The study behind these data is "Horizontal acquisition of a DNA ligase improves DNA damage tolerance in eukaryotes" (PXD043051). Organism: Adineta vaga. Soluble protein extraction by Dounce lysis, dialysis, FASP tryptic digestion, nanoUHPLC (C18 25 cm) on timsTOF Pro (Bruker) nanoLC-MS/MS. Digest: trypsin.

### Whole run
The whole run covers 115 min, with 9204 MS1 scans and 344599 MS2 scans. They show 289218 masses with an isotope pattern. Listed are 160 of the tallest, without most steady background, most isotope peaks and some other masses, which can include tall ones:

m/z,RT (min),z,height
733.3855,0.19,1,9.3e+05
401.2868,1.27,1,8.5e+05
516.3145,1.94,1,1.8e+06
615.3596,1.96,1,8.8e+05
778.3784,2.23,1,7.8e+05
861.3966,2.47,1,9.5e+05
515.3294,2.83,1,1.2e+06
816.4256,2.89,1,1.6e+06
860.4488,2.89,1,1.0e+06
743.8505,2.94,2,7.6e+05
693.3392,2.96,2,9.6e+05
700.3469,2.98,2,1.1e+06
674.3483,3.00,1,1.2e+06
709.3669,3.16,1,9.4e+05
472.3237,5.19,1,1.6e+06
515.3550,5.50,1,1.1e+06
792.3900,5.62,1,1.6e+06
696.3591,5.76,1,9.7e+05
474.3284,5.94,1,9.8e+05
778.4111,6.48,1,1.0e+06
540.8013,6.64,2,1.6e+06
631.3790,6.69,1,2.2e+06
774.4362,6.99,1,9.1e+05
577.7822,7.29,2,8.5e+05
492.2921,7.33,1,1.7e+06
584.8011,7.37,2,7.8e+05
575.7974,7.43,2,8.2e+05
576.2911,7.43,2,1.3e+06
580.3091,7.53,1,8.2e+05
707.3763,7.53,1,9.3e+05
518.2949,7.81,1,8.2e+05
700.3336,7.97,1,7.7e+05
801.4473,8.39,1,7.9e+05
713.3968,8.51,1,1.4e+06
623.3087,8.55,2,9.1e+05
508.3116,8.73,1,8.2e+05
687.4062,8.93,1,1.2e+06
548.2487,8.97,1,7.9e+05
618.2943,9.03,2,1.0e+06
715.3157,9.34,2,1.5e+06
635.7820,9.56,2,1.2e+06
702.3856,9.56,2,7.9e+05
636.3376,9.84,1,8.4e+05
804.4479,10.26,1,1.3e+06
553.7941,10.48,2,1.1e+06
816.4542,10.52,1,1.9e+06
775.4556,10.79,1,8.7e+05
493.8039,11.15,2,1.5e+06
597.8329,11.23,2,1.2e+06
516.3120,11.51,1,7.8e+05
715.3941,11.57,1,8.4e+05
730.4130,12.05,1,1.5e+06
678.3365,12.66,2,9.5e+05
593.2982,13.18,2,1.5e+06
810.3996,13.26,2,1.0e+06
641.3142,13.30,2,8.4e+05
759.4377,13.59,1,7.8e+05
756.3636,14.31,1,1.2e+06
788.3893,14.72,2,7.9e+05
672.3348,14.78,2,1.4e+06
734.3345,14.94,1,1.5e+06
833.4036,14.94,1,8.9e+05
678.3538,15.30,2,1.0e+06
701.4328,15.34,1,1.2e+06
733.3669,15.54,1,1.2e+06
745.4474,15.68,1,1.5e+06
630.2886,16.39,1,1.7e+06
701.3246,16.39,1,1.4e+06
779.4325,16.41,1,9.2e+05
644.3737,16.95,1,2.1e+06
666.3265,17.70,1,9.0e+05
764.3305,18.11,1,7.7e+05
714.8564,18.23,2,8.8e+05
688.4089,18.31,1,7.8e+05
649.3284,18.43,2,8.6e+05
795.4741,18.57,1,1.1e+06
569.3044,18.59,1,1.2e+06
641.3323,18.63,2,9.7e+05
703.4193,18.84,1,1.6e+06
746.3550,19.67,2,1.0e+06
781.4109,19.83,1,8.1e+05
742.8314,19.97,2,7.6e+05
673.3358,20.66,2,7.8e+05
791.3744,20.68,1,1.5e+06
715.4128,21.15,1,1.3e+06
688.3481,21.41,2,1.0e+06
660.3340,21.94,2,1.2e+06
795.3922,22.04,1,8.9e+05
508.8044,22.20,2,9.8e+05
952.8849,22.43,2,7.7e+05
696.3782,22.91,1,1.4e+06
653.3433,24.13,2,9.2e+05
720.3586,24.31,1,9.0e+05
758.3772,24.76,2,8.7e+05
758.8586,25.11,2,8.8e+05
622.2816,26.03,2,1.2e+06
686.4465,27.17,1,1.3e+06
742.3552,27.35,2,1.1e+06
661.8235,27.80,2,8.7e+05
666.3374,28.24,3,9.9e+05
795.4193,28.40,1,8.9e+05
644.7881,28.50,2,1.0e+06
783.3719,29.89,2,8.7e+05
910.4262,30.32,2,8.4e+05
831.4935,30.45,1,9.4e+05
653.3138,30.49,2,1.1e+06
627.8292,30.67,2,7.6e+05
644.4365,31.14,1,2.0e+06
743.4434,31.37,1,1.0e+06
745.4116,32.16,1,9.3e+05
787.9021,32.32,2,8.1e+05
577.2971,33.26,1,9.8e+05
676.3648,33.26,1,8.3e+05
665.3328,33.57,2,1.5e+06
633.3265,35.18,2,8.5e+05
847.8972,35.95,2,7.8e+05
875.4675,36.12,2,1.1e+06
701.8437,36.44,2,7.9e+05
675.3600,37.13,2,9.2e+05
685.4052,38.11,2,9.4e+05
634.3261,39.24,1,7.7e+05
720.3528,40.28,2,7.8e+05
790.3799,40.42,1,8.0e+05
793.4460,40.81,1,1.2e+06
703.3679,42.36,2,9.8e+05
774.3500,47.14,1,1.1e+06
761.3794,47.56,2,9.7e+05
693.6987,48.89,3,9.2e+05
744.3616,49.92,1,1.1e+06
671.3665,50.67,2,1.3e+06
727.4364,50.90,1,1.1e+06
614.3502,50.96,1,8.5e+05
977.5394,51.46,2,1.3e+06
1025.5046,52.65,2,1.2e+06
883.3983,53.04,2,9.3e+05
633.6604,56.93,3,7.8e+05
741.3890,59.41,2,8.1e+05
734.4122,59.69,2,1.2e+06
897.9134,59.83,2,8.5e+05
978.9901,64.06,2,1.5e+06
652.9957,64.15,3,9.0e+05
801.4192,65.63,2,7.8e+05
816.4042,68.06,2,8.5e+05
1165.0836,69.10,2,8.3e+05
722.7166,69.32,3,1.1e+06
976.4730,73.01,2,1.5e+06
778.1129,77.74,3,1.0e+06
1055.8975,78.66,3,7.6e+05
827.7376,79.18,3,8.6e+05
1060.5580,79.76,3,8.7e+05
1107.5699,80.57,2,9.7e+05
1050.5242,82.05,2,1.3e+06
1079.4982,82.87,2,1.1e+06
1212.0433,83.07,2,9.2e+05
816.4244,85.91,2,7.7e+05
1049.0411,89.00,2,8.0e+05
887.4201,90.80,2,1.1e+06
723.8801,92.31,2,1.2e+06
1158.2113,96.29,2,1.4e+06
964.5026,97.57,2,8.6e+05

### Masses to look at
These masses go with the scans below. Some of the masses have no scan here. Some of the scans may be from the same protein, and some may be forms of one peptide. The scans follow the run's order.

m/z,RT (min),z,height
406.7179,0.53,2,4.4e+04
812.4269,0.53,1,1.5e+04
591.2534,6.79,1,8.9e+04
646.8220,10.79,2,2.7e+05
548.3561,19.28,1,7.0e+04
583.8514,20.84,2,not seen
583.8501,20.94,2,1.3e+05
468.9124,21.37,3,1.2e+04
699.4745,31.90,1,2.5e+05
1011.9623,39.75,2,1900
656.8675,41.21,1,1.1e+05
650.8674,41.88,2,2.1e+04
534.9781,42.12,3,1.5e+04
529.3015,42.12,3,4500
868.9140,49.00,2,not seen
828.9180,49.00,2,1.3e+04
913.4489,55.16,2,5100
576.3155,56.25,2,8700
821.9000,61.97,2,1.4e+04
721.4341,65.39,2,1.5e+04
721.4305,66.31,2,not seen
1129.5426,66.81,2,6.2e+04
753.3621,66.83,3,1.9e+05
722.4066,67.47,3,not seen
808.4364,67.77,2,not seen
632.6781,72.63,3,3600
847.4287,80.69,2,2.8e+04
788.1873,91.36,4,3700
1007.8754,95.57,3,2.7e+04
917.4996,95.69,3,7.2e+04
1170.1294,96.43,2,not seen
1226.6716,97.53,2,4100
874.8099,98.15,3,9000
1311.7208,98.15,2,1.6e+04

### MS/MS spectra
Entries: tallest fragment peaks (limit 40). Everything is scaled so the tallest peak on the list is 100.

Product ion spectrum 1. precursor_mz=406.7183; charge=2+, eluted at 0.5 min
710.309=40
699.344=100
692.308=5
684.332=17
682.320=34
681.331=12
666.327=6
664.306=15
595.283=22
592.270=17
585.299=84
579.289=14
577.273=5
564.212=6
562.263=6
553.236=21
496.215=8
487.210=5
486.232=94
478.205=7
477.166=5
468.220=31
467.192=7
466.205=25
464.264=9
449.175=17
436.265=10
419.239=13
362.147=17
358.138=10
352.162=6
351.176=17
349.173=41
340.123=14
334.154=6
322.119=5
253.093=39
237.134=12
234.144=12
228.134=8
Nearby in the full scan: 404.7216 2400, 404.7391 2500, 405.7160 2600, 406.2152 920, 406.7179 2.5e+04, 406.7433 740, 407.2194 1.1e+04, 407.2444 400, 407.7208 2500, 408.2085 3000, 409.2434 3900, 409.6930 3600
Peak identities:
b2: 228.134
y2: 234.144
internal VH: 237.134
internal HD: 253.093
y3: 349.173
internal NVH: 351.176
internal VHD: 352.162
a4: 436.265
b4: 464.264
internal NVHD: 466.205
y4-H2O: 468.220
y4: 486.232
b5-NH3: 562.263
b5: 579.289
y5: 585.299
b6: 666.327
y6-H2O: 681.331
y6-NH3: 682.320
y6: 699.344
Shortlist:
1. LNVHDSK (confidence 0.99)

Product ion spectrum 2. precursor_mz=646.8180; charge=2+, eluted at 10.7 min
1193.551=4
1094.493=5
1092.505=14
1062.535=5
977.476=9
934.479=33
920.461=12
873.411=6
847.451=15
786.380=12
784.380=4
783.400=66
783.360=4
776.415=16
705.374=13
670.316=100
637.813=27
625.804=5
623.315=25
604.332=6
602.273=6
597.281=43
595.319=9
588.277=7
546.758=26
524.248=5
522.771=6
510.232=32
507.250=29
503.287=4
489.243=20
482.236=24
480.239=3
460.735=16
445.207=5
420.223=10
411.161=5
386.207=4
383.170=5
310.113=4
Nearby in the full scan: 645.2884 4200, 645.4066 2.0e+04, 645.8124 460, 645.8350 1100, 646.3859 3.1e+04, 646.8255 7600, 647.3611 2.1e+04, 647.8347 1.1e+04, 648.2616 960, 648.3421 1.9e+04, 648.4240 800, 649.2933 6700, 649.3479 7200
Peak identities:
y8^2: 460.735
y9-H2O^2: 480.239
y9^2: 489.243
y5: 507.250
b5: 510.232
y10^2: 546.758
y11-H2O^2: 588.277
y11^2: 597.281
b6: 623.315
prec-H2O^2: 637.813
y6: 670.316
y7: 783.400
b7: 786.380
b8: 873.411
y8: 920.461
y9: 977.476
y10: 1092.505
y11: 1193.551
Shortlist:
1. VTDGHLYSGTS(+27.99)K (confidence 0.45)
2. VTDGHLYSGT(+27.99)SK (confidence 0.35)
3. VTDGHLYS(+27.99)GTSK (confidence 0.10)
Too few site-determining ions to place the modification firmly.

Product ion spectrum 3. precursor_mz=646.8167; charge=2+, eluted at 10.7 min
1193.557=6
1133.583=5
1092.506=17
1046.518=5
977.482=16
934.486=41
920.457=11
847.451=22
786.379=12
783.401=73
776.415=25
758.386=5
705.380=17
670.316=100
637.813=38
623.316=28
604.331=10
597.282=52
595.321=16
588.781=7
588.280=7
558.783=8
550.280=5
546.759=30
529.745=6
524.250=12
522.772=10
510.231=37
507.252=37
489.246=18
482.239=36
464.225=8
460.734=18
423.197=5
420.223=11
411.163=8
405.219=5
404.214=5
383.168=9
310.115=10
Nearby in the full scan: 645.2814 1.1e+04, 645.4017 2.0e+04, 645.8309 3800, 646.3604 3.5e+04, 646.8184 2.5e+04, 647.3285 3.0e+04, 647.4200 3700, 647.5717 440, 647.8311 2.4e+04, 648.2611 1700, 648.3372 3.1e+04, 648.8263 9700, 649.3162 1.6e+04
Peak identities:
y8^2: 460.734
a5: 482.239
y9^2: 489.246
y5: 507.252
b5: 510.231
y10^2: 546.759
y11-H2O^2: 588.280
y11-H2O^2 isotope: 588.781
y11^2: 597.282
b6: 623.316
prec-H2O^2: 637.813
y6: 670.316
y7: 783.401
b7: 786.379
y8: 920.457
y9: 977.482
y10: 1092.506
y11: 1193.557
Shortlist:
1. VTDGHLYS(+27.99)GTSK (confidence 0.30)
2. VTDGHLYSGTS(+27.99)K (confidence 0.30)
3. VTDGHLYSGT(+27.99)SK (confidence 0.25)
Too few site-determining ions to place the modification firmly.

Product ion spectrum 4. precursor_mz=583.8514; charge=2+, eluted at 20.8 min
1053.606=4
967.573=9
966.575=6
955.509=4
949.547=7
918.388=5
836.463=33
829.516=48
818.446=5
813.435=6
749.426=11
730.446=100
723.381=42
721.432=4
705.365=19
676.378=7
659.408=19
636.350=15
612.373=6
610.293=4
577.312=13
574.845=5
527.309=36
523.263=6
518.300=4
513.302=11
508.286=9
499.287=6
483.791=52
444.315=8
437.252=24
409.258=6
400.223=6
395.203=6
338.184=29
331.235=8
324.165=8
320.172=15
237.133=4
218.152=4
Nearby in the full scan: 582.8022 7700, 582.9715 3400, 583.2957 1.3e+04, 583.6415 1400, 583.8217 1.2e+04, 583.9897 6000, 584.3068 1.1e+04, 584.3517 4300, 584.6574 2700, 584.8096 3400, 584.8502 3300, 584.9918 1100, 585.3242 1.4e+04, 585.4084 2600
Peak identities:
y2: 218.152
b3-H2O: 320.172
internal SHV: 324.165
y3: 331.235
b3: 338.184
internal SHVA: 395.203
internal ASQL: 400.223
a4: 409.258
b4: 437.252
y4: 444.315
y9^2: 483.791
b5: 508.286
y10-H2O^2: 518.300
y10^2: 527.309
prec-H2O^2: 574.845
b6-H2O: 577.312
y6: 659.408
b7-H2O: 705.365
b7: 723.381
y7: 730.446
b8-H2O: 818.446
y8: 829.516
b8: 836.463
b9: 949.547
y9: 966.575
y10: 1053.606
Shortlist:
1. LSHVASQLIAK (confidence 0.99)

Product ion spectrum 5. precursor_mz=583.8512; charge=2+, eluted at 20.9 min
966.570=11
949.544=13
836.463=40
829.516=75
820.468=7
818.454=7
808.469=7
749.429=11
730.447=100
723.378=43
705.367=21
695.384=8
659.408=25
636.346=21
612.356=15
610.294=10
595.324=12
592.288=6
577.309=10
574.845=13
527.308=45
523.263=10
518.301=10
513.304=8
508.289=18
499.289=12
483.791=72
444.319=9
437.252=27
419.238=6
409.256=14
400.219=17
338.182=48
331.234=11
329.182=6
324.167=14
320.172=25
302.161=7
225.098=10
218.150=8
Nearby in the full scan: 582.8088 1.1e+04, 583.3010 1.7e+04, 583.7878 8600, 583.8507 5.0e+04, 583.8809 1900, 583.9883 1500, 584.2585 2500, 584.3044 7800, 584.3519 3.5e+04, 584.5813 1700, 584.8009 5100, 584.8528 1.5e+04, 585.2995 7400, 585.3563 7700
The same precursor as scan 4 and at about the same time. The peaks in common include scan 4's y3, y4, y6, y7, y8, y9, y9^2 and y10^2.
Peak identities:
y2: 218.150
internal SH: 225.098
b3-H2O: 320.172
internal SHV: 324.167
internal SQL: 329.182
y3: 331.234
b3: 338.182
internal ASQL: 400.219
a4: 409.256
b4-H2O: 419.238
b4: 437.252
y4: 444.319
y9^2: 483.791
b5: 508.289
y10-H2O^2: 518.301
y10^2: 527.308
prec-H2O^2: 574.845
b6-H2O: 577.309
b6: 595.324
y6: 659.408
a7: 695.384
b7-H2O: 705.367
b7: 723.378
y7: 730.447
a8: 808.469
b8-H2O: 818.454
y8: 829.516
b8: 836.463
b9: 949.544
y9: 966.570
Shortlist:
1. LSHVASQLIAK (confidence 0.99)

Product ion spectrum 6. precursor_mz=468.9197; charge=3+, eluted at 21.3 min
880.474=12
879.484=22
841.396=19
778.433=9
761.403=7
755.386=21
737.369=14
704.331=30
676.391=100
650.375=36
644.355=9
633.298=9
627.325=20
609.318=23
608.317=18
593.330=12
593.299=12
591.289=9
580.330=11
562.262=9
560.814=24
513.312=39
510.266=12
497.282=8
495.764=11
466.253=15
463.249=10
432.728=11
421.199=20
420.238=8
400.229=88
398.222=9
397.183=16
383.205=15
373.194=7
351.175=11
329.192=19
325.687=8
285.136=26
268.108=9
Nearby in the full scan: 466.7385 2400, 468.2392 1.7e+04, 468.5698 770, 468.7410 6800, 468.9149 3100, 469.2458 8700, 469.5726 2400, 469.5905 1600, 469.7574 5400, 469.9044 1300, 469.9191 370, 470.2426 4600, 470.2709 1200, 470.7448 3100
Peak identities:
b2: 285.136
b6^2: 373.194
y3-NH3: 383.205
b3: 398.222
y3: 400.229
prec-NH3^3: 463.249
y8-NH3^2: 495.764
y4: 513.312
y9^2: 560.814
Shortlist:
1. HFLSYPFLKD(-18.01)R (confidence 0.85)

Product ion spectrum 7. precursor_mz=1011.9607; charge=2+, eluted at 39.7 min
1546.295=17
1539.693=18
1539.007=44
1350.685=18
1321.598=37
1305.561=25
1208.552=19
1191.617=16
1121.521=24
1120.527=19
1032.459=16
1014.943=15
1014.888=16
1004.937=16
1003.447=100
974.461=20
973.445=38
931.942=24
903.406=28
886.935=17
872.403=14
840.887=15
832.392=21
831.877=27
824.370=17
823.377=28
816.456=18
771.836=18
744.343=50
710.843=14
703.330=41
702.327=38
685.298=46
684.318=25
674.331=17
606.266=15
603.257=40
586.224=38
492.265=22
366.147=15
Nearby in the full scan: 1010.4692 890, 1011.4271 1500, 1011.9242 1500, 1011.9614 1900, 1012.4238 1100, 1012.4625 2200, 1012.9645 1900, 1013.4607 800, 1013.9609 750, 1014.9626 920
Peak identities:
y4: 492.265
b5-NH3: 586.224
b5: 603.257
a6: 674.331
b6-H2O: 684.318
b6-NH3: 685.298
b6: 702.327
y12^2: 710.843
y6: 744.343
y14-NH3^2: 823.377
y14^2: 831.877
y7: 872.403
b8: 903.406
y16^2: 931.942
y8: 973.445
prec-NH3^2: 1003.447
b9-H2O: 1032.459
y9: 1120.527
y9 isotope: 1121.521
y11: 1321.598
Shortlist:
1. C(+57.02)SIQNVNSFTQHDSVMR (confidence 0.99)

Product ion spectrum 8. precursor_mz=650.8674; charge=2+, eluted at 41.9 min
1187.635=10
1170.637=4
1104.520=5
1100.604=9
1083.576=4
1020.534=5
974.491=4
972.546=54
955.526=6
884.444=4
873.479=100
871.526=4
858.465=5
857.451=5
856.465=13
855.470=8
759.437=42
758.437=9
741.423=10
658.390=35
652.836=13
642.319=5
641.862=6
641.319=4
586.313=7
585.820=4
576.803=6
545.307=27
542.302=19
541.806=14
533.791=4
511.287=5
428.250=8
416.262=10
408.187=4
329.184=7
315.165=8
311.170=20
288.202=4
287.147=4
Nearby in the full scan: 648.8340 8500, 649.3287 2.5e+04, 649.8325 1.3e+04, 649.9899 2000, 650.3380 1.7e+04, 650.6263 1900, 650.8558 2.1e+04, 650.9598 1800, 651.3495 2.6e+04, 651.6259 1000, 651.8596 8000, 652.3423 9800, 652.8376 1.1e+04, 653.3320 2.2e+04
Peak identities:
y2: 288.202
b3-H2O: 311.170
internal SQV: 315.165
b3: 329.184
y3: 416.262
b4: 428.250
y9-H2O^2: 541.806
b5: 542.302
y4: 545.307
y10-NH3^2: 585.820
prec-H2O^2: 641.862
y5: 658.390
y6-H2O: 741.423
y6: 759.437
y7-H2O: 855.470
y7-NH3: 856.465
y7: 873.479
y8-NH3: 955.526
y8: 972.546
y9-NH3: 1083.576
y9: 1100.604
y10: 1187.635
Shortlist:
1. LSQVNTLEQLR (confidence 0.99)

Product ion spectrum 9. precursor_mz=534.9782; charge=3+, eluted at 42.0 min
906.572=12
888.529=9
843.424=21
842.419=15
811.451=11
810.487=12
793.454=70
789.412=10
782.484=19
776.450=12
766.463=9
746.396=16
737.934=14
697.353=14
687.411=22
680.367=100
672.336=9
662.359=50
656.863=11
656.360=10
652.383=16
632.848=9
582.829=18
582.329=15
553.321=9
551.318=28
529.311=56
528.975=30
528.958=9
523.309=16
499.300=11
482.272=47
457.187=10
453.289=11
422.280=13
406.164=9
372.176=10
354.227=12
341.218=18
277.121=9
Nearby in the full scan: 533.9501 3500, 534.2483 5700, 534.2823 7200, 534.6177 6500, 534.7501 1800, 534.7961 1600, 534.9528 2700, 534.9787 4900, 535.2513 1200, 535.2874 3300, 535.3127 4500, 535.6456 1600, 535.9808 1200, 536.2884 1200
Peak identities:
internal EF: 277.121
internal LEE: 372.176
internal EEF: 406.164
y3: 422.280
b8-H2O^2: 453.289
b4-NH3: 482.272
b4: 499.300
prec-H2O^3: 528.975
prec-NH3^3: 529.311
y4: 551.318
b10-H2O^2: 582.329
b10-H2O^2 isotope: 582.829
b11-NH3^2: 656.360
b11-NH3^2 isotope: 656.863
y5-H2O: 662.359
y5: 680.367
y11^2: 687.411
y12^2: 737.934
y6: 793.454
b7: 810.487
y7-H2O: 888.529
Shortlist:
1. QTLRPTLLEEFKK (confidence 0.99)

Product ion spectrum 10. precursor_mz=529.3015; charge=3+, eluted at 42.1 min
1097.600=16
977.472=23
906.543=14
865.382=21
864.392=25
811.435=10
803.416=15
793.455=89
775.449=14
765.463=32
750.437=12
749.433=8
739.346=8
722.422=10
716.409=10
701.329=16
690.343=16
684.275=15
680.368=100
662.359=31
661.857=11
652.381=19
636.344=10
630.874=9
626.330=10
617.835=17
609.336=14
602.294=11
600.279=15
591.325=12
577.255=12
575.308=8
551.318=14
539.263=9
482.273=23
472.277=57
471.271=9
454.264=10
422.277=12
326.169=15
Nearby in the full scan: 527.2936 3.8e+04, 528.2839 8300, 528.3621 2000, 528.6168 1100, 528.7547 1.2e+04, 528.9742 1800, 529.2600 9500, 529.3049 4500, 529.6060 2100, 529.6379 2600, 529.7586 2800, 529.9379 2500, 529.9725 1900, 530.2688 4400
Against scan 9, the neutral mass is about 17.03 Da lighter. Recurring here: that scan's y3 and y4. Shifted by that mass: that scan's b4 to 482.273, b7 to 793.455.
Peak identities:
b3: 326.169
y3: 422.277
b4: 482.273
y4: 551.318
y10^2: 630.874
a6: 652.381
b6-H2O: 662.359
b6: 680.368
a7: 765.463
b7-H2O: 775.449
b7: 793.455
b8: 906.543
Shortlist:
1. (-17.03)-QTLRPTLLEEFKK (confidence 0.99)

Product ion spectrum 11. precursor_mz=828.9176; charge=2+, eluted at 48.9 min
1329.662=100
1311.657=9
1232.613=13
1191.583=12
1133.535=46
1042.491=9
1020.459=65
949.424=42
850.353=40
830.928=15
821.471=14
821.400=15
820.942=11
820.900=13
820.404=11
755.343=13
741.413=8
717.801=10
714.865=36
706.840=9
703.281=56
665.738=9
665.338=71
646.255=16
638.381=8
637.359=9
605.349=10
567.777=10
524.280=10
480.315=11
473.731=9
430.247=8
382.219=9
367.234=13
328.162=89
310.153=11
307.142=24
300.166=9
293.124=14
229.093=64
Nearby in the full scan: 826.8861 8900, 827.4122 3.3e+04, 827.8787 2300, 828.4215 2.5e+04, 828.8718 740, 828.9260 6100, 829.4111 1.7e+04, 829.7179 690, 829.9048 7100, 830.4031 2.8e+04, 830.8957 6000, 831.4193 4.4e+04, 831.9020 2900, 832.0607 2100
Peak identities:
b2: 229.093
a3: 300.166
y2: 307.142
b3-H2O: 310.153
b3: 328.162
internal PVIAV: 480.315
b5: 524.280
b6: 637.359
y5: 646.255
y12^2: 665.338
y6: 703.281
y13^2: 714.865
prec-NH3^2: 820.404
prec-NH3^2 isotope: 820.900
prec-NH3^2 2nd isotope: 821.400
y7: 850.353
y8: 949.424
y9: 1020.459
y10: 1133.535
y11: 1232.613
y12-H2O: 1311.657
y12: 1329.662
Shortlist:
1. NNVPVIAVFGHSDC(+57.02)K (confidence 0.99)

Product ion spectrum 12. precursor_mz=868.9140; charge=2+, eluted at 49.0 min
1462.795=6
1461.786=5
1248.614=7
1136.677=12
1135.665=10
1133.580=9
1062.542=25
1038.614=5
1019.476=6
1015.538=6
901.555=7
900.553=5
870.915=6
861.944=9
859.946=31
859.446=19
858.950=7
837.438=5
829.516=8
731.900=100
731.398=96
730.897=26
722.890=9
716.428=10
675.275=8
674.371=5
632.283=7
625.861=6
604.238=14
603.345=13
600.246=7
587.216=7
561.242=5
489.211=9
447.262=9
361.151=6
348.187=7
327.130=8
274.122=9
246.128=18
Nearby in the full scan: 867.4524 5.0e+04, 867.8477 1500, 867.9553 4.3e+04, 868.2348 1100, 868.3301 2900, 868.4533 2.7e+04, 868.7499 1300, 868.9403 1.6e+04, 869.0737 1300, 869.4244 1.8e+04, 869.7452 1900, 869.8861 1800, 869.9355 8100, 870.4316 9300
Peak identities:
b3: 361.151
b4: 489.211
b5-NH3: 587.216
b5: 604.238
y6: 674.371
b6: 675.275
y7: 837.438
y9: 1062.542
y10: 1133.580
y11: 1248.614
Shortlist:
1. (+27.99)-FNAQDAPQYEVAVEK (confidence 0.35)

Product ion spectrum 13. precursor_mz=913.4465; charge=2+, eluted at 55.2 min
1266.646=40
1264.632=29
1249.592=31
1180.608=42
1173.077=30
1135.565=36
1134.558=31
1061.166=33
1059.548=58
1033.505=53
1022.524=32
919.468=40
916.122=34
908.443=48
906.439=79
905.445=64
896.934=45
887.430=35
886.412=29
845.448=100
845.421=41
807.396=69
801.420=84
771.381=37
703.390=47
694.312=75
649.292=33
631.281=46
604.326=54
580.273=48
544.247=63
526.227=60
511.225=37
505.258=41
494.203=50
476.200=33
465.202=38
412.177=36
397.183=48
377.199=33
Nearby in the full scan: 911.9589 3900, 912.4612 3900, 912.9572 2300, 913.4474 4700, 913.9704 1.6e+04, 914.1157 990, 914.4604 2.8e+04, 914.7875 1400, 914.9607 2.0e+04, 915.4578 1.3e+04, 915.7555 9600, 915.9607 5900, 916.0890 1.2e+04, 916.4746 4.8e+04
Peak identities:
b5-H2O: 544.247
y5: 580.273
b6-H2O: 631.281
b6: 649.292
y6: 694.312
y7: 807.396
y12: 1264.632
Shortlist:
1. EVMTTSGTLVINNDGFK (confidence 0.70)

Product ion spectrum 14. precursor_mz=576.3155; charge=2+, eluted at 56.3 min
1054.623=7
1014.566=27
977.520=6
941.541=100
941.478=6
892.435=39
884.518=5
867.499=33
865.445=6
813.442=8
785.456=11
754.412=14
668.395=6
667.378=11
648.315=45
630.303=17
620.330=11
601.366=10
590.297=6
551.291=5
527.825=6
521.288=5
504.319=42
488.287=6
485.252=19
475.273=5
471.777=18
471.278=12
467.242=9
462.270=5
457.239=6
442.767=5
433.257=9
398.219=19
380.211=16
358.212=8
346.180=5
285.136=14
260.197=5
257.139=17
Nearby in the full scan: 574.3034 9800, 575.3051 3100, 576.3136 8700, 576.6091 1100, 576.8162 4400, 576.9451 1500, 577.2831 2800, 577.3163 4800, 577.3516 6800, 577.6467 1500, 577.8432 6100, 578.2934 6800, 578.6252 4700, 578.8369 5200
Against scan 6, this peptide measures about 253.12 Da lighter. Shared peaks include scan 6's b2 and b3. Moved by the same mass: scan 6's y4 to 260.197 (y2 here).
Peak identities:
a2: 257.139
y2: 260.197
b2: 285.136
internal PFL: 358.212
b3-H2O: 380.211
b3: 398.219
b4-H2O: 467.242
b4: 485.252
y4: 504.319
b5-H2O: 630.303
b5: 648.315
y5: 667.378
y6: 754.412
y7: 867.499
b7: 892.435
y8: 1014.566
Shortlist:
1. HFLSYPFLK (confidence 0.99)

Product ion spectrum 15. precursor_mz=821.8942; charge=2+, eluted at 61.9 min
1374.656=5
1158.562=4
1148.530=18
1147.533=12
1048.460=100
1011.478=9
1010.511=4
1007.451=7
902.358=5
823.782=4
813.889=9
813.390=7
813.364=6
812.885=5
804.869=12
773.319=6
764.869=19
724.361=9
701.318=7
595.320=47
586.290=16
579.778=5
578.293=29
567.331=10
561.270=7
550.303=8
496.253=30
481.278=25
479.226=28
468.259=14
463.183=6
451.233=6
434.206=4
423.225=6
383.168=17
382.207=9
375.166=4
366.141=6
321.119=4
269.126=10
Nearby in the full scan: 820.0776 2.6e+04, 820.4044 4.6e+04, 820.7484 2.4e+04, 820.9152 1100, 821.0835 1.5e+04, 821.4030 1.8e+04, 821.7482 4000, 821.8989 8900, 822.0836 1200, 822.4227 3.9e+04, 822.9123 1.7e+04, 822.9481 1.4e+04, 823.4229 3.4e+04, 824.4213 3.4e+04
Peak identities:
b3: 269.126
b4-NH3: 366.141
internal PGNL: 382.207
b4: 383.168
y3: 423.225
internal PSYD: 463.183
a5: 468.259
b5-NH3: 479.226
internal PGNLV: 481.278
b5: 496.253
b6-NH3: 578.293
y4: 586.290
b6: 595.320
y5: 701.318
y13^2: 764.869
internal PSYDYF: 773.319
prec-H2O^2: 812.885
prec-NH3^2: 813.390
prec-NH3^2 isotope: 813.889
y8: 1048.460
y9: 1147.533
y11: 1374.656
Shortlist:
1. NPGNLVPSYDYFEK (confidence 0.99)

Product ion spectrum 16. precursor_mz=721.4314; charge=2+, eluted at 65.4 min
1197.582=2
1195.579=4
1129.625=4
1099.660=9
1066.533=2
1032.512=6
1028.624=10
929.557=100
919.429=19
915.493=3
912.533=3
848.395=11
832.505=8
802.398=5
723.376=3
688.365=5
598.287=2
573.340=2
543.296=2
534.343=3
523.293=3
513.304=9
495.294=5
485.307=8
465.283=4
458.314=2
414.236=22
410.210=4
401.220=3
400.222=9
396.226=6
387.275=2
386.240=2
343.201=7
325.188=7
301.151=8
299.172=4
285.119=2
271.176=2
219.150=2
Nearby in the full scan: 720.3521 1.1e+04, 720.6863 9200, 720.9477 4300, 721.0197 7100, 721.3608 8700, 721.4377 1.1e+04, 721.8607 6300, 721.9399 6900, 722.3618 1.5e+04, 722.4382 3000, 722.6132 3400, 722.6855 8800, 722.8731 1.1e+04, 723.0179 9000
Peak identities:
internal QAV: 299.172
internal TQA: 301.151
b3-H2O: 325.188
b3: 343.201
a4: 386.240
y3: 387.275
b4-H2O: 396.226
internal TQAV: 400.222
b4: 414.236
y8^2: 465.283
a5: 485.307
b5-H2O: 495.294
b5: 513.304
y4: 534.343
internal PGQLF: 543.296
y7: 832.505
y8-NH3: 912.533
y8: 929.557
y9: 1028.624
y10: 1099.660
Shortlist:
1. LTQAVPGQLFIVR (confidence 0.65)
2. ITQAVPGQLFIVR (confidence 0.35)
The I/L forms fit the peaks equally well.

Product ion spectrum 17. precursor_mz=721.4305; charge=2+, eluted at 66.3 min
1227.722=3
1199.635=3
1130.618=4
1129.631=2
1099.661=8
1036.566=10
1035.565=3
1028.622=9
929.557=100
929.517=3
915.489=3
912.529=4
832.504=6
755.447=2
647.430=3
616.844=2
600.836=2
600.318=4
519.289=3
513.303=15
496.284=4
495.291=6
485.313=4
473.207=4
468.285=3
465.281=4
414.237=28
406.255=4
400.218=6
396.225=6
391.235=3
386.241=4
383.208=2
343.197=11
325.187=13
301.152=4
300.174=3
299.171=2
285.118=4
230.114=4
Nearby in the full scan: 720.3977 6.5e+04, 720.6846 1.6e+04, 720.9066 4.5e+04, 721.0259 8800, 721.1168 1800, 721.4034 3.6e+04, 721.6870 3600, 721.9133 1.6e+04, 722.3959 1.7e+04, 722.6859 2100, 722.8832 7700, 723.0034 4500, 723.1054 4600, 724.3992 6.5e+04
Peak identities:
internal TQ: 230.114
internal QAV: 299.171
internal TQA: 301.152
b3-H2O: 325.187
b3: 343.197
a4: 386.241
b4-H2O: 396.225
internal TQAV: 400.218
b4: 414.237
y8^2: 465.281
b5-H2O: 495.291
b5: 513.303
y5: 647.430
y7: 832.504
y8-NH3: 912.529
y8: 929.557
y9: 1028.622
y10: 1099.661
y11: 1227.722
Shortlist:
1. LTQAVPGQLFIVR (confidence 0.65)
2. ITQAVPGQLFIVR (confidence 0.35)
The I/L forms fit the peaks equally well.

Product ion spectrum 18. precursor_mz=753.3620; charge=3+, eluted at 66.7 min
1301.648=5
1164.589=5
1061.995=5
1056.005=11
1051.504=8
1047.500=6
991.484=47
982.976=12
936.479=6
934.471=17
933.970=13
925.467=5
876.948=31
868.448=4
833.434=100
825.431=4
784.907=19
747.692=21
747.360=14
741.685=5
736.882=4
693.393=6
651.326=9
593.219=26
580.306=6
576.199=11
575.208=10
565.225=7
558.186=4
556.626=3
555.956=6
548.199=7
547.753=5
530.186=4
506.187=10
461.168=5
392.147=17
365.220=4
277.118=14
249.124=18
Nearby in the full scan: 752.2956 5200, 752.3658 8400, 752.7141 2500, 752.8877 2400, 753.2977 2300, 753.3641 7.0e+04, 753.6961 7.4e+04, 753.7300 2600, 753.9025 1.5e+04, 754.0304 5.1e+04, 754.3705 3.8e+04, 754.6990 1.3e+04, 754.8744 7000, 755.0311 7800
Peak identities:
b10^2: 547.753
y4: 580.306
y10^2: 651.326
y5: 693.393
prec-H2O^3: 747.360
prec-NH3^3: 747.692
y7: 936.479
y8: 1051.504
y9: 1164.589
y10: 1301.648
Shortlist:
1. ATQN(+0.98)GKPC(+57.02)VHIDNEIEYLR (confidence 0.80)
2. ATQ(+0.98)NGKPC(+57.02)VHIDNEIEYLR (confidence 0.05)
Too few site-determining ions to place the modification firmly.

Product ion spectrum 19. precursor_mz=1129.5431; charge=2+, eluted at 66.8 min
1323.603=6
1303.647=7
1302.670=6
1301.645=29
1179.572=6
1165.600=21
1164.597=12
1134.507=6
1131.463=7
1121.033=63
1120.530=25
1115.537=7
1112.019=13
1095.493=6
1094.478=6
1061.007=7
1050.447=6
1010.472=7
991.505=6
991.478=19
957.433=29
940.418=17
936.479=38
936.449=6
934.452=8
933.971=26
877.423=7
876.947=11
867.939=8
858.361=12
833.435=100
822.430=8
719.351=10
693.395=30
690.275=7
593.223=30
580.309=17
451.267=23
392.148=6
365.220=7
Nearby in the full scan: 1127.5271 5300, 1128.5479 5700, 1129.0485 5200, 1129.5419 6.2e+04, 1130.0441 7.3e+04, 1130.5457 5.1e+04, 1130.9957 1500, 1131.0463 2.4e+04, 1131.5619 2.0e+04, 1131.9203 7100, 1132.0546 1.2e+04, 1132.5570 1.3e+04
Peak identities:
y3: 451.267
y4: 580.309
y5: 693.395
y6: 822.430
b8: 858.361
y7: 936.479
b9-NH3: 940.418
b9: 957.433
prec-H2O^2: 1120.530
prec-NH3^2: 1121.033
y9: 1164.597
y10: 1301.645
Shortlist:
1. ATQN(+0.98)GKPC(+57.02)VHIDNEIEYLR (confidence 0.80)
2. ATQ(+0.98)NGKPC(+57.02)VHIDNEIEYLR (confidence 0.10)
Too few site-determining ions to place the modification firmly.

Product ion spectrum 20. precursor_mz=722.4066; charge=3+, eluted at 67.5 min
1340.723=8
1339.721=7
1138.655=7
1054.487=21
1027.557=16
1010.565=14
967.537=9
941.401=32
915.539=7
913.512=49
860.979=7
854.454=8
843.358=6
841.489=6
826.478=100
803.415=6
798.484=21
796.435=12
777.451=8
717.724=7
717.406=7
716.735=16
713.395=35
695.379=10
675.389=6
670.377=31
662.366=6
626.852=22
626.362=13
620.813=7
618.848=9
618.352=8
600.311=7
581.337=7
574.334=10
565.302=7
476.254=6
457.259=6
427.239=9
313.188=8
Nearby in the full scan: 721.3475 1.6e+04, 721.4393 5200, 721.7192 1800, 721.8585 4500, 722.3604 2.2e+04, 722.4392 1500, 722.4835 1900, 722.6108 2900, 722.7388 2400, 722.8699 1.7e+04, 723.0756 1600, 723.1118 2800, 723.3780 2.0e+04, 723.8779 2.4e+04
Peak identities:
internal PSK: 313.188
y7^2: 457.259
y4: 574.334
b5: 626.362
b11^2: 626.852
y11^2: 670.377
b12^2: 675.389
b6-H2O: 695.379
b6: 713.395
prec-NH3^3: 716.735
b14^2: 796.435
a7: 798.484
b7: 826.478
y7: 913.512
b9: 1010.565
y8: 1027.557
b10: 1138.655
y11: 1339.721
y11 isotope: 1340.723
Shortlist:
1. IRNEISIPSKNPLEQWLK (confidence 0.90)

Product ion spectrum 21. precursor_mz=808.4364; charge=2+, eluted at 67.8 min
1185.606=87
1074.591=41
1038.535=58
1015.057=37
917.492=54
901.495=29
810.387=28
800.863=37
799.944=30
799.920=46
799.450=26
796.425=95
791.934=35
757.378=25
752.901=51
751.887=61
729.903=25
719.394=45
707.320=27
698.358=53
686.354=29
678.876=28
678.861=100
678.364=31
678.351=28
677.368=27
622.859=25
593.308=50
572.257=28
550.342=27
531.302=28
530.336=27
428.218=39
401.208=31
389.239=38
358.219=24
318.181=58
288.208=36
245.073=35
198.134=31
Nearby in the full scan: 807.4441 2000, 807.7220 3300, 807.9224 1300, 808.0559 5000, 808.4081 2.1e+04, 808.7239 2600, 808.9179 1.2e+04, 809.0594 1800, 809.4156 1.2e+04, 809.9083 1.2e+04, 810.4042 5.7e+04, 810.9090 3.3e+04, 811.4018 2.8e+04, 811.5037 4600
Peak identities:
b6: 678.351
y11-H2O^2: 678.364
y11-NH3^2: 678.861
prec-NH3^2: 799.920
Shortlist:
1. ELQVHALWTDIYK (confidence 0.55)
2. RKNAAHFLLSTNDK isolated at M+1 (confidence 0.05)
Different peptides fit this precursor.

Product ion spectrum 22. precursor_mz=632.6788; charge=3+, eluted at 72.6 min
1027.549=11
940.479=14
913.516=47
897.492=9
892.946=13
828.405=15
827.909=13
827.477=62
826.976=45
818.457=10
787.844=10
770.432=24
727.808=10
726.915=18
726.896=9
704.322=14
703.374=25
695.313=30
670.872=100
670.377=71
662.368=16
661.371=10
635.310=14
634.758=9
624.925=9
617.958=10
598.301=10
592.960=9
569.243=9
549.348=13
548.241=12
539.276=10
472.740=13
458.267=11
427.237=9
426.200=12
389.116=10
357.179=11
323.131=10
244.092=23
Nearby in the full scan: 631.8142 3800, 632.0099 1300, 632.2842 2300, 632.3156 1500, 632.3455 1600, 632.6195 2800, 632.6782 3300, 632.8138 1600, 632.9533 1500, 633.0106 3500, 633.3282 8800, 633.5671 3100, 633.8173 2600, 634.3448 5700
Compared with scan 20, the neutral mass is about 269.18 Da lighter. Shared peaks include that scan's y7, y8 and y11^2. Moved by the same mass: that scan's b5 to 357.179 (b3 here).
Peak identities:
b2: 244.092
b3: 357.179
b4-H2O: 426.200
b5-H2O: 539.276
y11-H2O^2: 661.371
y11^2: 670.377
y11^2 isotope: 670.872
y5: 703.374
y12^2: 726.915
y13^2: 770.432
y14-NH3^2: 818.457
y14^2: 826.976
y14^2 isotope: 827.477
y7: 913.516
y8: 1027.549
Shortlist:
1. NEISIPSKNPLEQWLK (confidence 0.90)

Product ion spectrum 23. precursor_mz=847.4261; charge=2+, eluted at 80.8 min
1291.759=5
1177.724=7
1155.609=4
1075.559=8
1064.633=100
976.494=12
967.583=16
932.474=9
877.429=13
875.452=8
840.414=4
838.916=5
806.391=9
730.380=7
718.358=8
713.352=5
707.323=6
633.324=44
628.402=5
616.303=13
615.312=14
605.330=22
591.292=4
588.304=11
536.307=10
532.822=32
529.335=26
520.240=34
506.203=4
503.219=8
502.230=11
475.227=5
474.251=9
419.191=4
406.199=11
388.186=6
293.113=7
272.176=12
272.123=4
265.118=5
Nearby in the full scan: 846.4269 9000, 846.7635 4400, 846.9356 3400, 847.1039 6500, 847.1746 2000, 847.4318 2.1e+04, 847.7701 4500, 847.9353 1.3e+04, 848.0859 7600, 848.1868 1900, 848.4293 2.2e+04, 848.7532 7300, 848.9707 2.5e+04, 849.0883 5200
Peak identities:
y7: 707.323
b6: 718.358
y8: 806.391
prec-NH3^2: 838.916
y9: 877.429
y10: 976.494
Shortlist:
1. WVDGFIVAVEADSSAK (confidence 0.90)

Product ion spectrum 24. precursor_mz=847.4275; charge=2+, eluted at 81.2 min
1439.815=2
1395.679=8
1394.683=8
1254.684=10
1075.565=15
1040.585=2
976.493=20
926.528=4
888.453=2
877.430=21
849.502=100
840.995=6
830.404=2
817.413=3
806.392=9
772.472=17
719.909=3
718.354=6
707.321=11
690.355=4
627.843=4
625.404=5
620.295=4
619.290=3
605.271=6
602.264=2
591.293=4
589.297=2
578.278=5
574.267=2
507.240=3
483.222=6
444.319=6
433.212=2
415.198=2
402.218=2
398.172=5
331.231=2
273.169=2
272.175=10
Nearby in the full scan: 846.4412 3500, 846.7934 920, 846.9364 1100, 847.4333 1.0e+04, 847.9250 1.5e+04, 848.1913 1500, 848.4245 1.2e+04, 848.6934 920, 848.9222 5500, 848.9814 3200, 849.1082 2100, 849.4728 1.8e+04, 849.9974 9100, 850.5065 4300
Same precursor as scan 23 and at about the same time. Shared peaks include scan 23's b6, y7, y8, y9 and y10.
Peak identities:
y5: 507.240
y6: 578.278
b5: 605.271
a6: 690.355
y7: 707.321
b6: 718.354
y8: 806.392
b7: 817.413
y9: 877.430
b8: 888.453
y10: 976.493
Shortlist:
1. WVDGFIVAVEADSSAK (confidence 0.90)

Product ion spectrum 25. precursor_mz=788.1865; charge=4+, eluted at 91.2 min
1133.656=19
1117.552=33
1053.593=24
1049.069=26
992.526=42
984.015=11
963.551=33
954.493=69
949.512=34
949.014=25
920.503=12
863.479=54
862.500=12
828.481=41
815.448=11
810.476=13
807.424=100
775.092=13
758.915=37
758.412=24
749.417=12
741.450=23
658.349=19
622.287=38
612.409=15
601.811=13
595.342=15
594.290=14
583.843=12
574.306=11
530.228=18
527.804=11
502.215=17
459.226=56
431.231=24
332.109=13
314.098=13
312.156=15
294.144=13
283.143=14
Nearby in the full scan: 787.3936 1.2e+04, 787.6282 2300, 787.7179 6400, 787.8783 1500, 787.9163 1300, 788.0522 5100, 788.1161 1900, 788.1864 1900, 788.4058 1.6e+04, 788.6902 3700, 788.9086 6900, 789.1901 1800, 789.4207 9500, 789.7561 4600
Peak identities:
y4: 574.306
b11^2: 583.843
y10^2: 601.811
b6: 612.409
y11^2: 658.349
b7: 741.450
y13^2: 758.412
y13^2 isotope: 758.915
b8-H2O: 810.476
b8: 828.481
y15^2: 863.479
y16^2: 920.503
y17^2: 949.014
y17^2 isotope: 949.512
y18-NH3^2: 984.015
y18^2: 992.526
y19^2: 1049.069
b10: 1053.593
Shortlist:
1. KVALSLESPQLSGNPLSIIGELTIDRENR (confidence 0.90)

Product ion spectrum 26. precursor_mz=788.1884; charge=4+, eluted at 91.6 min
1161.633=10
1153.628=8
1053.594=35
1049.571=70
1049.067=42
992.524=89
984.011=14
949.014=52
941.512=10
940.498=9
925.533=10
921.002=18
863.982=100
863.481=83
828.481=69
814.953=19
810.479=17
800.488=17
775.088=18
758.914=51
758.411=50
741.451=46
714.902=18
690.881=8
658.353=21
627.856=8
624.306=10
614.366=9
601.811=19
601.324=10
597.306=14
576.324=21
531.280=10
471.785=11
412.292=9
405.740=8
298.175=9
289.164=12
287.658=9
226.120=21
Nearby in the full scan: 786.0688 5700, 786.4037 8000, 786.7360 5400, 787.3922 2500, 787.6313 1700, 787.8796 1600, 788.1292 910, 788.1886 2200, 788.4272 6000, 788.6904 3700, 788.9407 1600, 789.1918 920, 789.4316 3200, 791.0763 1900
The same precursor as scan 25 and at about the same time. Recurring here: that scan's b10, y10^2, y11^2, y13^2, y15^2, y17^2, y18^2 and y19^2.
Peak identities:
internal PQ: 226.120
y4^2: 287.658
y2: 289.164
internal PLS: 298.175
b8-H2O^2: 405.740
b4: 412.292
y10^2: 601.811
y11^2: 658.353
y12^2: 714.902
b7: 741.451
y13^2: 758.411
y13^2 isotope: 758.914
a8: 800.488
b8-H2O: 810.479
y14^2: 814.953
b8: 828.481
y15^2: 863.481
y15^2 isotope: 863.982
b9: 925.533
y17-NH3^2: 940.498
y17^2: 949.014
y18-NH3^2: 984.011
y18^2: 992.524
y19^2: 1049.067
y19^2 isotope: 1049.571
b10: 1053.594
y21^2: 1161.633
Shortlist:
1. KVALSLESPQLSGNPLSIIGELTIDRENR (confidence 0.99)

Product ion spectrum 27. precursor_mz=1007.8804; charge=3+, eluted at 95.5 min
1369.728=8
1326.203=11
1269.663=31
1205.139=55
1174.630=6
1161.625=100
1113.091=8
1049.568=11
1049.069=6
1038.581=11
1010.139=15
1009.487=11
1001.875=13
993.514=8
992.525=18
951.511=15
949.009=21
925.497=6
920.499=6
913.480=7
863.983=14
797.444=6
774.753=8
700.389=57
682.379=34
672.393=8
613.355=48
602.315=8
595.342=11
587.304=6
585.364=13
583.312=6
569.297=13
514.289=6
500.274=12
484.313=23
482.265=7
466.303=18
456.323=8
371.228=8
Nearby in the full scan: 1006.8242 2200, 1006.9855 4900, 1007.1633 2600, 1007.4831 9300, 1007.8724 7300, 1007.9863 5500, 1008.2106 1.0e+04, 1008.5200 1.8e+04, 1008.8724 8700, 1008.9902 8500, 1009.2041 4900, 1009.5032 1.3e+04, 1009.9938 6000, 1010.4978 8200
Relative to scan 25, the neutral mass is about 128.10 Da lighter. Recurring here: scan 25's y16^2, y17^2, y18^2 and y19^2. Moved by the same mass: scan 25's b6 to 484.313 (b5 here), b7 to 613.355 (b6 here), b8 to 700.389 (b7 here), b10 to 925.497 (b9 here).
Peak identities:
b4: 371.228
b5-H2O: 466.303
b5: 484.313
a6: 585.364
b6-H2O: 595.342
b6: 613.355
a7: 672.393
b7-H2O: 682.379
b7: 700.389
b8: 797.444
y25^3: 913.480
y16^2: 920.499
b9: 925.497
y17^2: 949.009
y18^2: 992.525
prec-H2O^3: 1001.875
b10: 1038.581
y19^2: 1049.069
y19^2 isotope: 1049.568
y20^2: 1113.091
y21^2: 1161.625
y22^2: 1205.139
y23^2: 1269.663
y24^2: 1326.203
y25^2: 1369.728
Shortlist:
1. VALSLESPQLSGNPLSIIGELTIDRENR (confidence 0.90)

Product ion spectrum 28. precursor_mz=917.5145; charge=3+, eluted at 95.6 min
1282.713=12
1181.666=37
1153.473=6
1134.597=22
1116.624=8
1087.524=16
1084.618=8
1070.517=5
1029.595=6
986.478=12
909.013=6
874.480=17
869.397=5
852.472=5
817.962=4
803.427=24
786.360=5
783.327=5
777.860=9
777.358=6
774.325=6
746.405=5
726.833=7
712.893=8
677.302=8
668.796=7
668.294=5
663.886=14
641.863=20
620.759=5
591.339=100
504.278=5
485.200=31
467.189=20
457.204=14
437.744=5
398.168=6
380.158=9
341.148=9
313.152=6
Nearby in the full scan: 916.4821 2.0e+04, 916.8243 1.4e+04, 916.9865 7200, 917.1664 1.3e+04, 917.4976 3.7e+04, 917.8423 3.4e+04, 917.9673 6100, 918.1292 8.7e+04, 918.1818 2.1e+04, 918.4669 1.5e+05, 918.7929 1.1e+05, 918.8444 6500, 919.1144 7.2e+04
Peak identities:
y4: 504.278
y12^2: 663.886
b14^2: 712.893
y6: 746.405
y7: 803.427
b16^2: 817.962
b17-H2O^2: 852.472
b18-H2O^2: 909.013
y9: 1029.595
y10: 1116.624
Shortlist:
1. KVALSLESPQLSGNPLSIIGELTIDR (confidence 0.60)

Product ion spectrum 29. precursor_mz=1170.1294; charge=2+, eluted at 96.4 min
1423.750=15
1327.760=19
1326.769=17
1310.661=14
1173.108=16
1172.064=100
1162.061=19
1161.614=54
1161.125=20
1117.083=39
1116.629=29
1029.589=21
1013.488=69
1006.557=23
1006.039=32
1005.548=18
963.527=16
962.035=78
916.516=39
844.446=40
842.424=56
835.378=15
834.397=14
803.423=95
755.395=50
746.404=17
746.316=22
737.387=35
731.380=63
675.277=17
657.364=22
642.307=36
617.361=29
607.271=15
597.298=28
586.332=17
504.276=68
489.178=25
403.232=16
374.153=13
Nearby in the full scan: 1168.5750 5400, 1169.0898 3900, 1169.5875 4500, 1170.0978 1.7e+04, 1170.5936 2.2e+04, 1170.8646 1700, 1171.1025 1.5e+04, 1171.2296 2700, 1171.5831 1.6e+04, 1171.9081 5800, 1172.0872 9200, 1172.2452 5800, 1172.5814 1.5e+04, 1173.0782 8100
Peak identities:
y3: 403.232
y4: 504.276
internal PQLSGN: 597.298
y5: 617.361
b6: 642.307
b7-H2O: 737.387
y6: 746.404
b7: 755.395
y7: 803.423
b8: 842.424
y8: 916.516
y18^2: 962.035
y19^2: 1005.548
b10: 1013.488
y9: 1029.589
y10: 1116.629
prec-H2O^2: 1161.125
prec-NH3^2: 1161.614
b13: 1310.661
y12: 1326.769
b14: 1423.750
Shortlist:
1. SLESPQLSGNPLSIIGELTIDR (confidence 0.99)

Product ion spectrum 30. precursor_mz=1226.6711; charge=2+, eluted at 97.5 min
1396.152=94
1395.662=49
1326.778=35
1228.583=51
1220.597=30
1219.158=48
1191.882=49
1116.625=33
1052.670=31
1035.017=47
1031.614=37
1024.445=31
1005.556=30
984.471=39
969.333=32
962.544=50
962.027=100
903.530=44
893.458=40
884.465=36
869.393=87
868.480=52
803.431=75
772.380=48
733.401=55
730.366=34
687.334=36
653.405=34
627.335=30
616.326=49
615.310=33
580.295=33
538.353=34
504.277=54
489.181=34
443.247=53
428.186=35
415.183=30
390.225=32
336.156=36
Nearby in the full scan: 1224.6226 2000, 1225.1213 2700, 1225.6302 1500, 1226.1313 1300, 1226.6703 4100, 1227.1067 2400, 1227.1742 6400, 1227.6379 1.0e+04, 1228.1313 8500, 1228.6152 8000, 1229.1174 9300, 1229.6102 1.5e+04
Relative to scan 29, the neutral mass is about 113.08 Da heavier. Shared peaks include that scan's y4, y7, y10, y12, y18^2 and y19^2. Moved by the same mass: scan 29's b7 to 868.480 (b8 here).
Peak identities:
b4: 443.247
y4: 504.277
b6: 627.335
y7: 803.431
b8: 868.480
y18^2: 962.027
y19^2: 1005.556
y10: 1116.625
y12: 1326.778
Shortlist:
1. LSLESPQLSGNPLSIIGELTIDR (confidence 0.90)

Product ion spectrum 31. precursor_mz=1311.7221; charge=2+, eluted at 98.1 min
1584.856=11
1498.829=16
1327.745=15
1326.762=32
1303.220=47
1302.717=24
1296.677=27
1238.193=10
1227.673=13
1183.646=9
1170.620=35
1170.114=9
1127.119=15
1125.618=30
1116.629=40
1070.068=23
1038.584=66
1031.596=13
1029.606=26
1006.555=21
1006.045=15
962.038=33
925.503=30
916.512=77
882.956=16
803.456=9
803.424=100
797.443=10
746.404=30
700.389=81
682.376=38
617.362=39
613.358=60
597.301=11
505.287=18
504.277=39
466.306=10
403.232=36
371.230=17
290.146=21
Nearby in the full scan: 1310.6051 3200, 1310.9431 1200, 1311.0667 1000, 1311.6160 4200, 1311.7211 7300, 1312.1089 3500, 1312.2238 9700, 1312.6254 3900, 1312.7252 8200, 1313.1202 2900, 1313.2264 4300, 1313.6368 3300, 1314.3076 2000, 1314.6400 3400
Compared with scan 30, this peptide measures about 170.10 Da heavier. Recurring here: that scan's y4, y7, y10, y12 and y18^2. Moved by the same mass: scan 30's b4 to 613.358 (b6 here), b6 to 797.443 (b8 here), b8 to 1038.584 (b10 here).
Peak identities:
y2: 290.146
b4: 371.230
y3: 403.232
b5-H2O: 466.306
y4: 504.277
internal PQLSGN: 597.301
b6: 613.358
y5: 617.362
b7-H2O: 682.376
b7: 700.389
y6: 746.404
b8: 797.443
y7: 803.424
y8: 916.512
b9: 925.503
y18^2: 962.038
y9: 1029.606
b10: 1038.584
y20^2: 1070.068
y10: 1116.629
b11: 1125.618
y22^2: 1170.114
b13: 1296.677
prec-H2O^2: 1302.717
prec-NH3^2: 1303.220
y12: 1326.762
y15: 1584.856
Shortlist:
1. VALSLESPQLSGNPLSIIGELTIDR (confidence 0.99)

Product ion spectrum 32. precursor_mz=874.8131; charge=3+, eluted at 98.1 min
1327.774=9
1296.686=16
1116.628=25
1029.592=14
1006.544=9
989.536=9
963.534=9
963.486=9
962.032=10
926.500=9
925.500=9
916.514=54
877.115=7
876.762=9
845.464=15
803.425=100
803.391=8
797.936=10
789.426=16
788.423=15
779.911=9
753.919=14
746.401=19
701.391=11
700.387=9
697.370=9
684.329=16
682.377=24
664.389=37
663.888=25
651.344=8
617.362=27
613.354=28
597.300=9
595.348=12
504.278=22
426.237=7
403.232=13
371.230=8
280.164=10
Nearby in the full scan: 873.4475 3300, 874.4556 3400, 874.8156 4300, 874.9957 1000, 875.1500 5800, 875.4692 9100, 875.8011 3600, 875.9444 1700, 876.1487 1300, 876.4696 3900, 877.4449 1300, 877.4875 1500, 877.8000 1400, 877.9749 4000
Same neutral mass as scan 31, at another charge and at about the same time. The peaks in common include scan 31's y4, y5, y6, y7, y8, y9, y10 and y18^2.
Peak identities:
b4: 371.230
y3: 403.232
internal SPQL: 426.237
y4: 504.278
b6-H2O: 595.348
internal PQLSGN: 597.300
b6: 613.354
y5: 617.362
y12^2: 663.888
y12^2 isotope: 664.389
b7-H2O: 682.377
b7: 700.387
y6: 746.401
y7: 803.425
y8: 916.514
b9: 925.500
b9 isotope: 926.500
y18^2: 962.032
y9: 1029.592
y10: 1116.628
b13: 1296.686
Shortlist:
1. VALSLESPQLSGNPLSIIGELTIDR (confidence 0.99)

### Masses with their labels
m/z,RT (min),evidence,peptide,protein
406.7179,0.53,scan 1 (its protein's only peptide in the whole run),LNVHDSK,MSP domain-containing protein (A0A815LMH5) (rests on one peptide)
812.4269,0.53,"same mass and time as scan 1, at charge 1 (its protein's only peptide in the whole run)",LNVHDSK,MSP domain-containing protein (A0A815LMH5) (rests on one peptide)
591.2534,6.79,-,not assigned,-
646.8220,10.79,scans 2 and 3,VTDGHLYSGTS(+27.99)K (site uncertain),Vitellogenin domain-containing protein (A0A814YL82)
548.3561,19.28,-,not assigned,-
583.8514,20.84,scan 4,LSHVASQLIAK,Vitellogenin domain-containing protein (A0A814YL82)
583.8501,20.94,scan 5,LSHVASQLIAK,Vitellogenin domain-containing protein (A0A814YL82)
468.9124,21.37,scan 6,HFLSYPFLKD(-18.01)R,Carbonic anhydrase (D4NWE5)
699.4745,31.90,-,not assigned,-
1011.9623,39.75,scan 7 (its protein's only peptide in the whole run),C(+57.02)SIQNVNSFTQHDSVMR,Uncharacterized protein (A0A814RS67) (rests on one peptide)
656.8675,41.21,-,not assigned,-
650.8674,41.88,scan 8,LSQVNTLEQLR,Carbonic anhydrase (D4NWE5)
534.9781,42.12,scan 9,QTLRPTLLEEFKK,Carbonic anhydrase (D4NWE5)
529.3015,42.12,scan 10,(-17.03)-QTLRPTLLEEFKK,Carbonic anhydrase (D4NWE5)
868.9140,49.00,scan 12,(+27.99)-FNAQDAPQYEVAVEK (only a guess),"Vitellogenin domain-containing protein (A0A814YL82), if the peptide is right"
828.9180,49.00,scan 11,NNVPVIAVFGHSDC(+57.02)K,Carbonic anhydrase (D4NWE5)
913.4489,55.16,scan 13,EVMTTSGTLVINNDGFK (uncertain),"Vitellogenin domain-containing protein (A0A814YL82), if the peptide is right"
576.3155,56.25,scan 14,HFLSYPFLK,Carbonic anhydrase (D4NWE5)
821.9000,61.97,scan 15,NPGNLVPSYDYFEK,Carbonic anhydrase (D4NWE5)
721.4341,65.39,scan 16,LTQAVPGQLFIVR (I or L uncertain),Carbonic anhydrase (D4NWE5)
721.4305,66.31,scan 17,LTQAVPGQLFIVR (I or L uncertain),Carbonic anhydrase (D4NWE5)
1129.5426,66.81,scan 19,ATQN(+0.98)GKPC(+57.02)VHIDNEIEYLR (site uncertain),Vitellogenin domain-containing protein (A0A814YL82)
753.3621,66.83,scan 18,ATQN(+0.98)GKPC(+57.02)VHIDNEIEYLR (site uncertain),Vitellogenin domain-containing protein (A0A814YL82)
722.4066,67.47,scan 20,IRNEISIPSKNPLEQWLK,Carbonic anhydrase (D4NWE5)
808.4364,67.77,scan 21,ELQVHALWTDIYK (uncertain),"Carbonic anhydrase (D4NWE5), if the peptide is right"
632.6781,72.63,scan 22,NEISIPSKNPLEQWLK,Carbonic anhydrase (D4NWE5)
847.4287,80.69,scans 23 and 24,WVDGFIVAVEADSSAK,Vitellogenin domain-containing protein (A0A814YL82)
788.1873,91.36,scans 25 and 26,KVALSLESPQLSGNPLSIIGELTIDRENR,Vitellogenin domain-containing protein (A0A814YL82)
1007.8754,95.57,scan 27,VALSLESPQLSGNPLSIIGELTIDRENR,Vitellogenin domain-containing protein (A0A814YL82)
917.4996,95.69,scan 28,KVALSLESPQLSGNPLSIIGELTIDR (uncertain),"Vitellogenin domain-containing protein (A0A814YL82), if the peptide is right"
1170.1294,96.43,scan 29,SLESPQLSGNPLSIIGELTIDR,Vitellogenin domain-containing protein (A0A814YL82)
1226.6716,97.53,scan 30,LSLESPQLSGNPLSIIGELTIDR,Vitellogenin domain-containing protein (A0A814YL82)
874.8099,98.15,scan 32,VALSLESPQLSGNPLSIIGELTIDR,Vitellogenin domain-containing protein (A0A814YL82)
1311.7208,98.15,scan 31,VALSLESPQLSGNPLSIIGELTIDR,Vitellogenin domain-containing protein (A0A814YL82)

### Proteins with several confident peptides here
- Scans 2, 3, 4, 5, 18, 19, 23, 24, 25, 26, 27, 29, 30, 31 and 32: 9 peptides of Vitellogenin domain-containing protein (IZO911_LOCUS30220, A0A814YL82, Adineta steineri). These scans cover residues 122-137, 1413-1424, 1585-1595, 1609-1627 and 1675-1703 of its 3088 residues. Scans 12, 13 and 28 may belong here too.
- Scans 6, 8, 9, 10, 11, 14, 15, 16, 17, 20 and 22: 9 peptides of Carbonic anhydrase (D4NWE5, Adineta vaga). These scans cover residues 23-35, 59-85, 103-117, 125-142 and 193-214 of its 263 residues. Scan 21 may belong here too.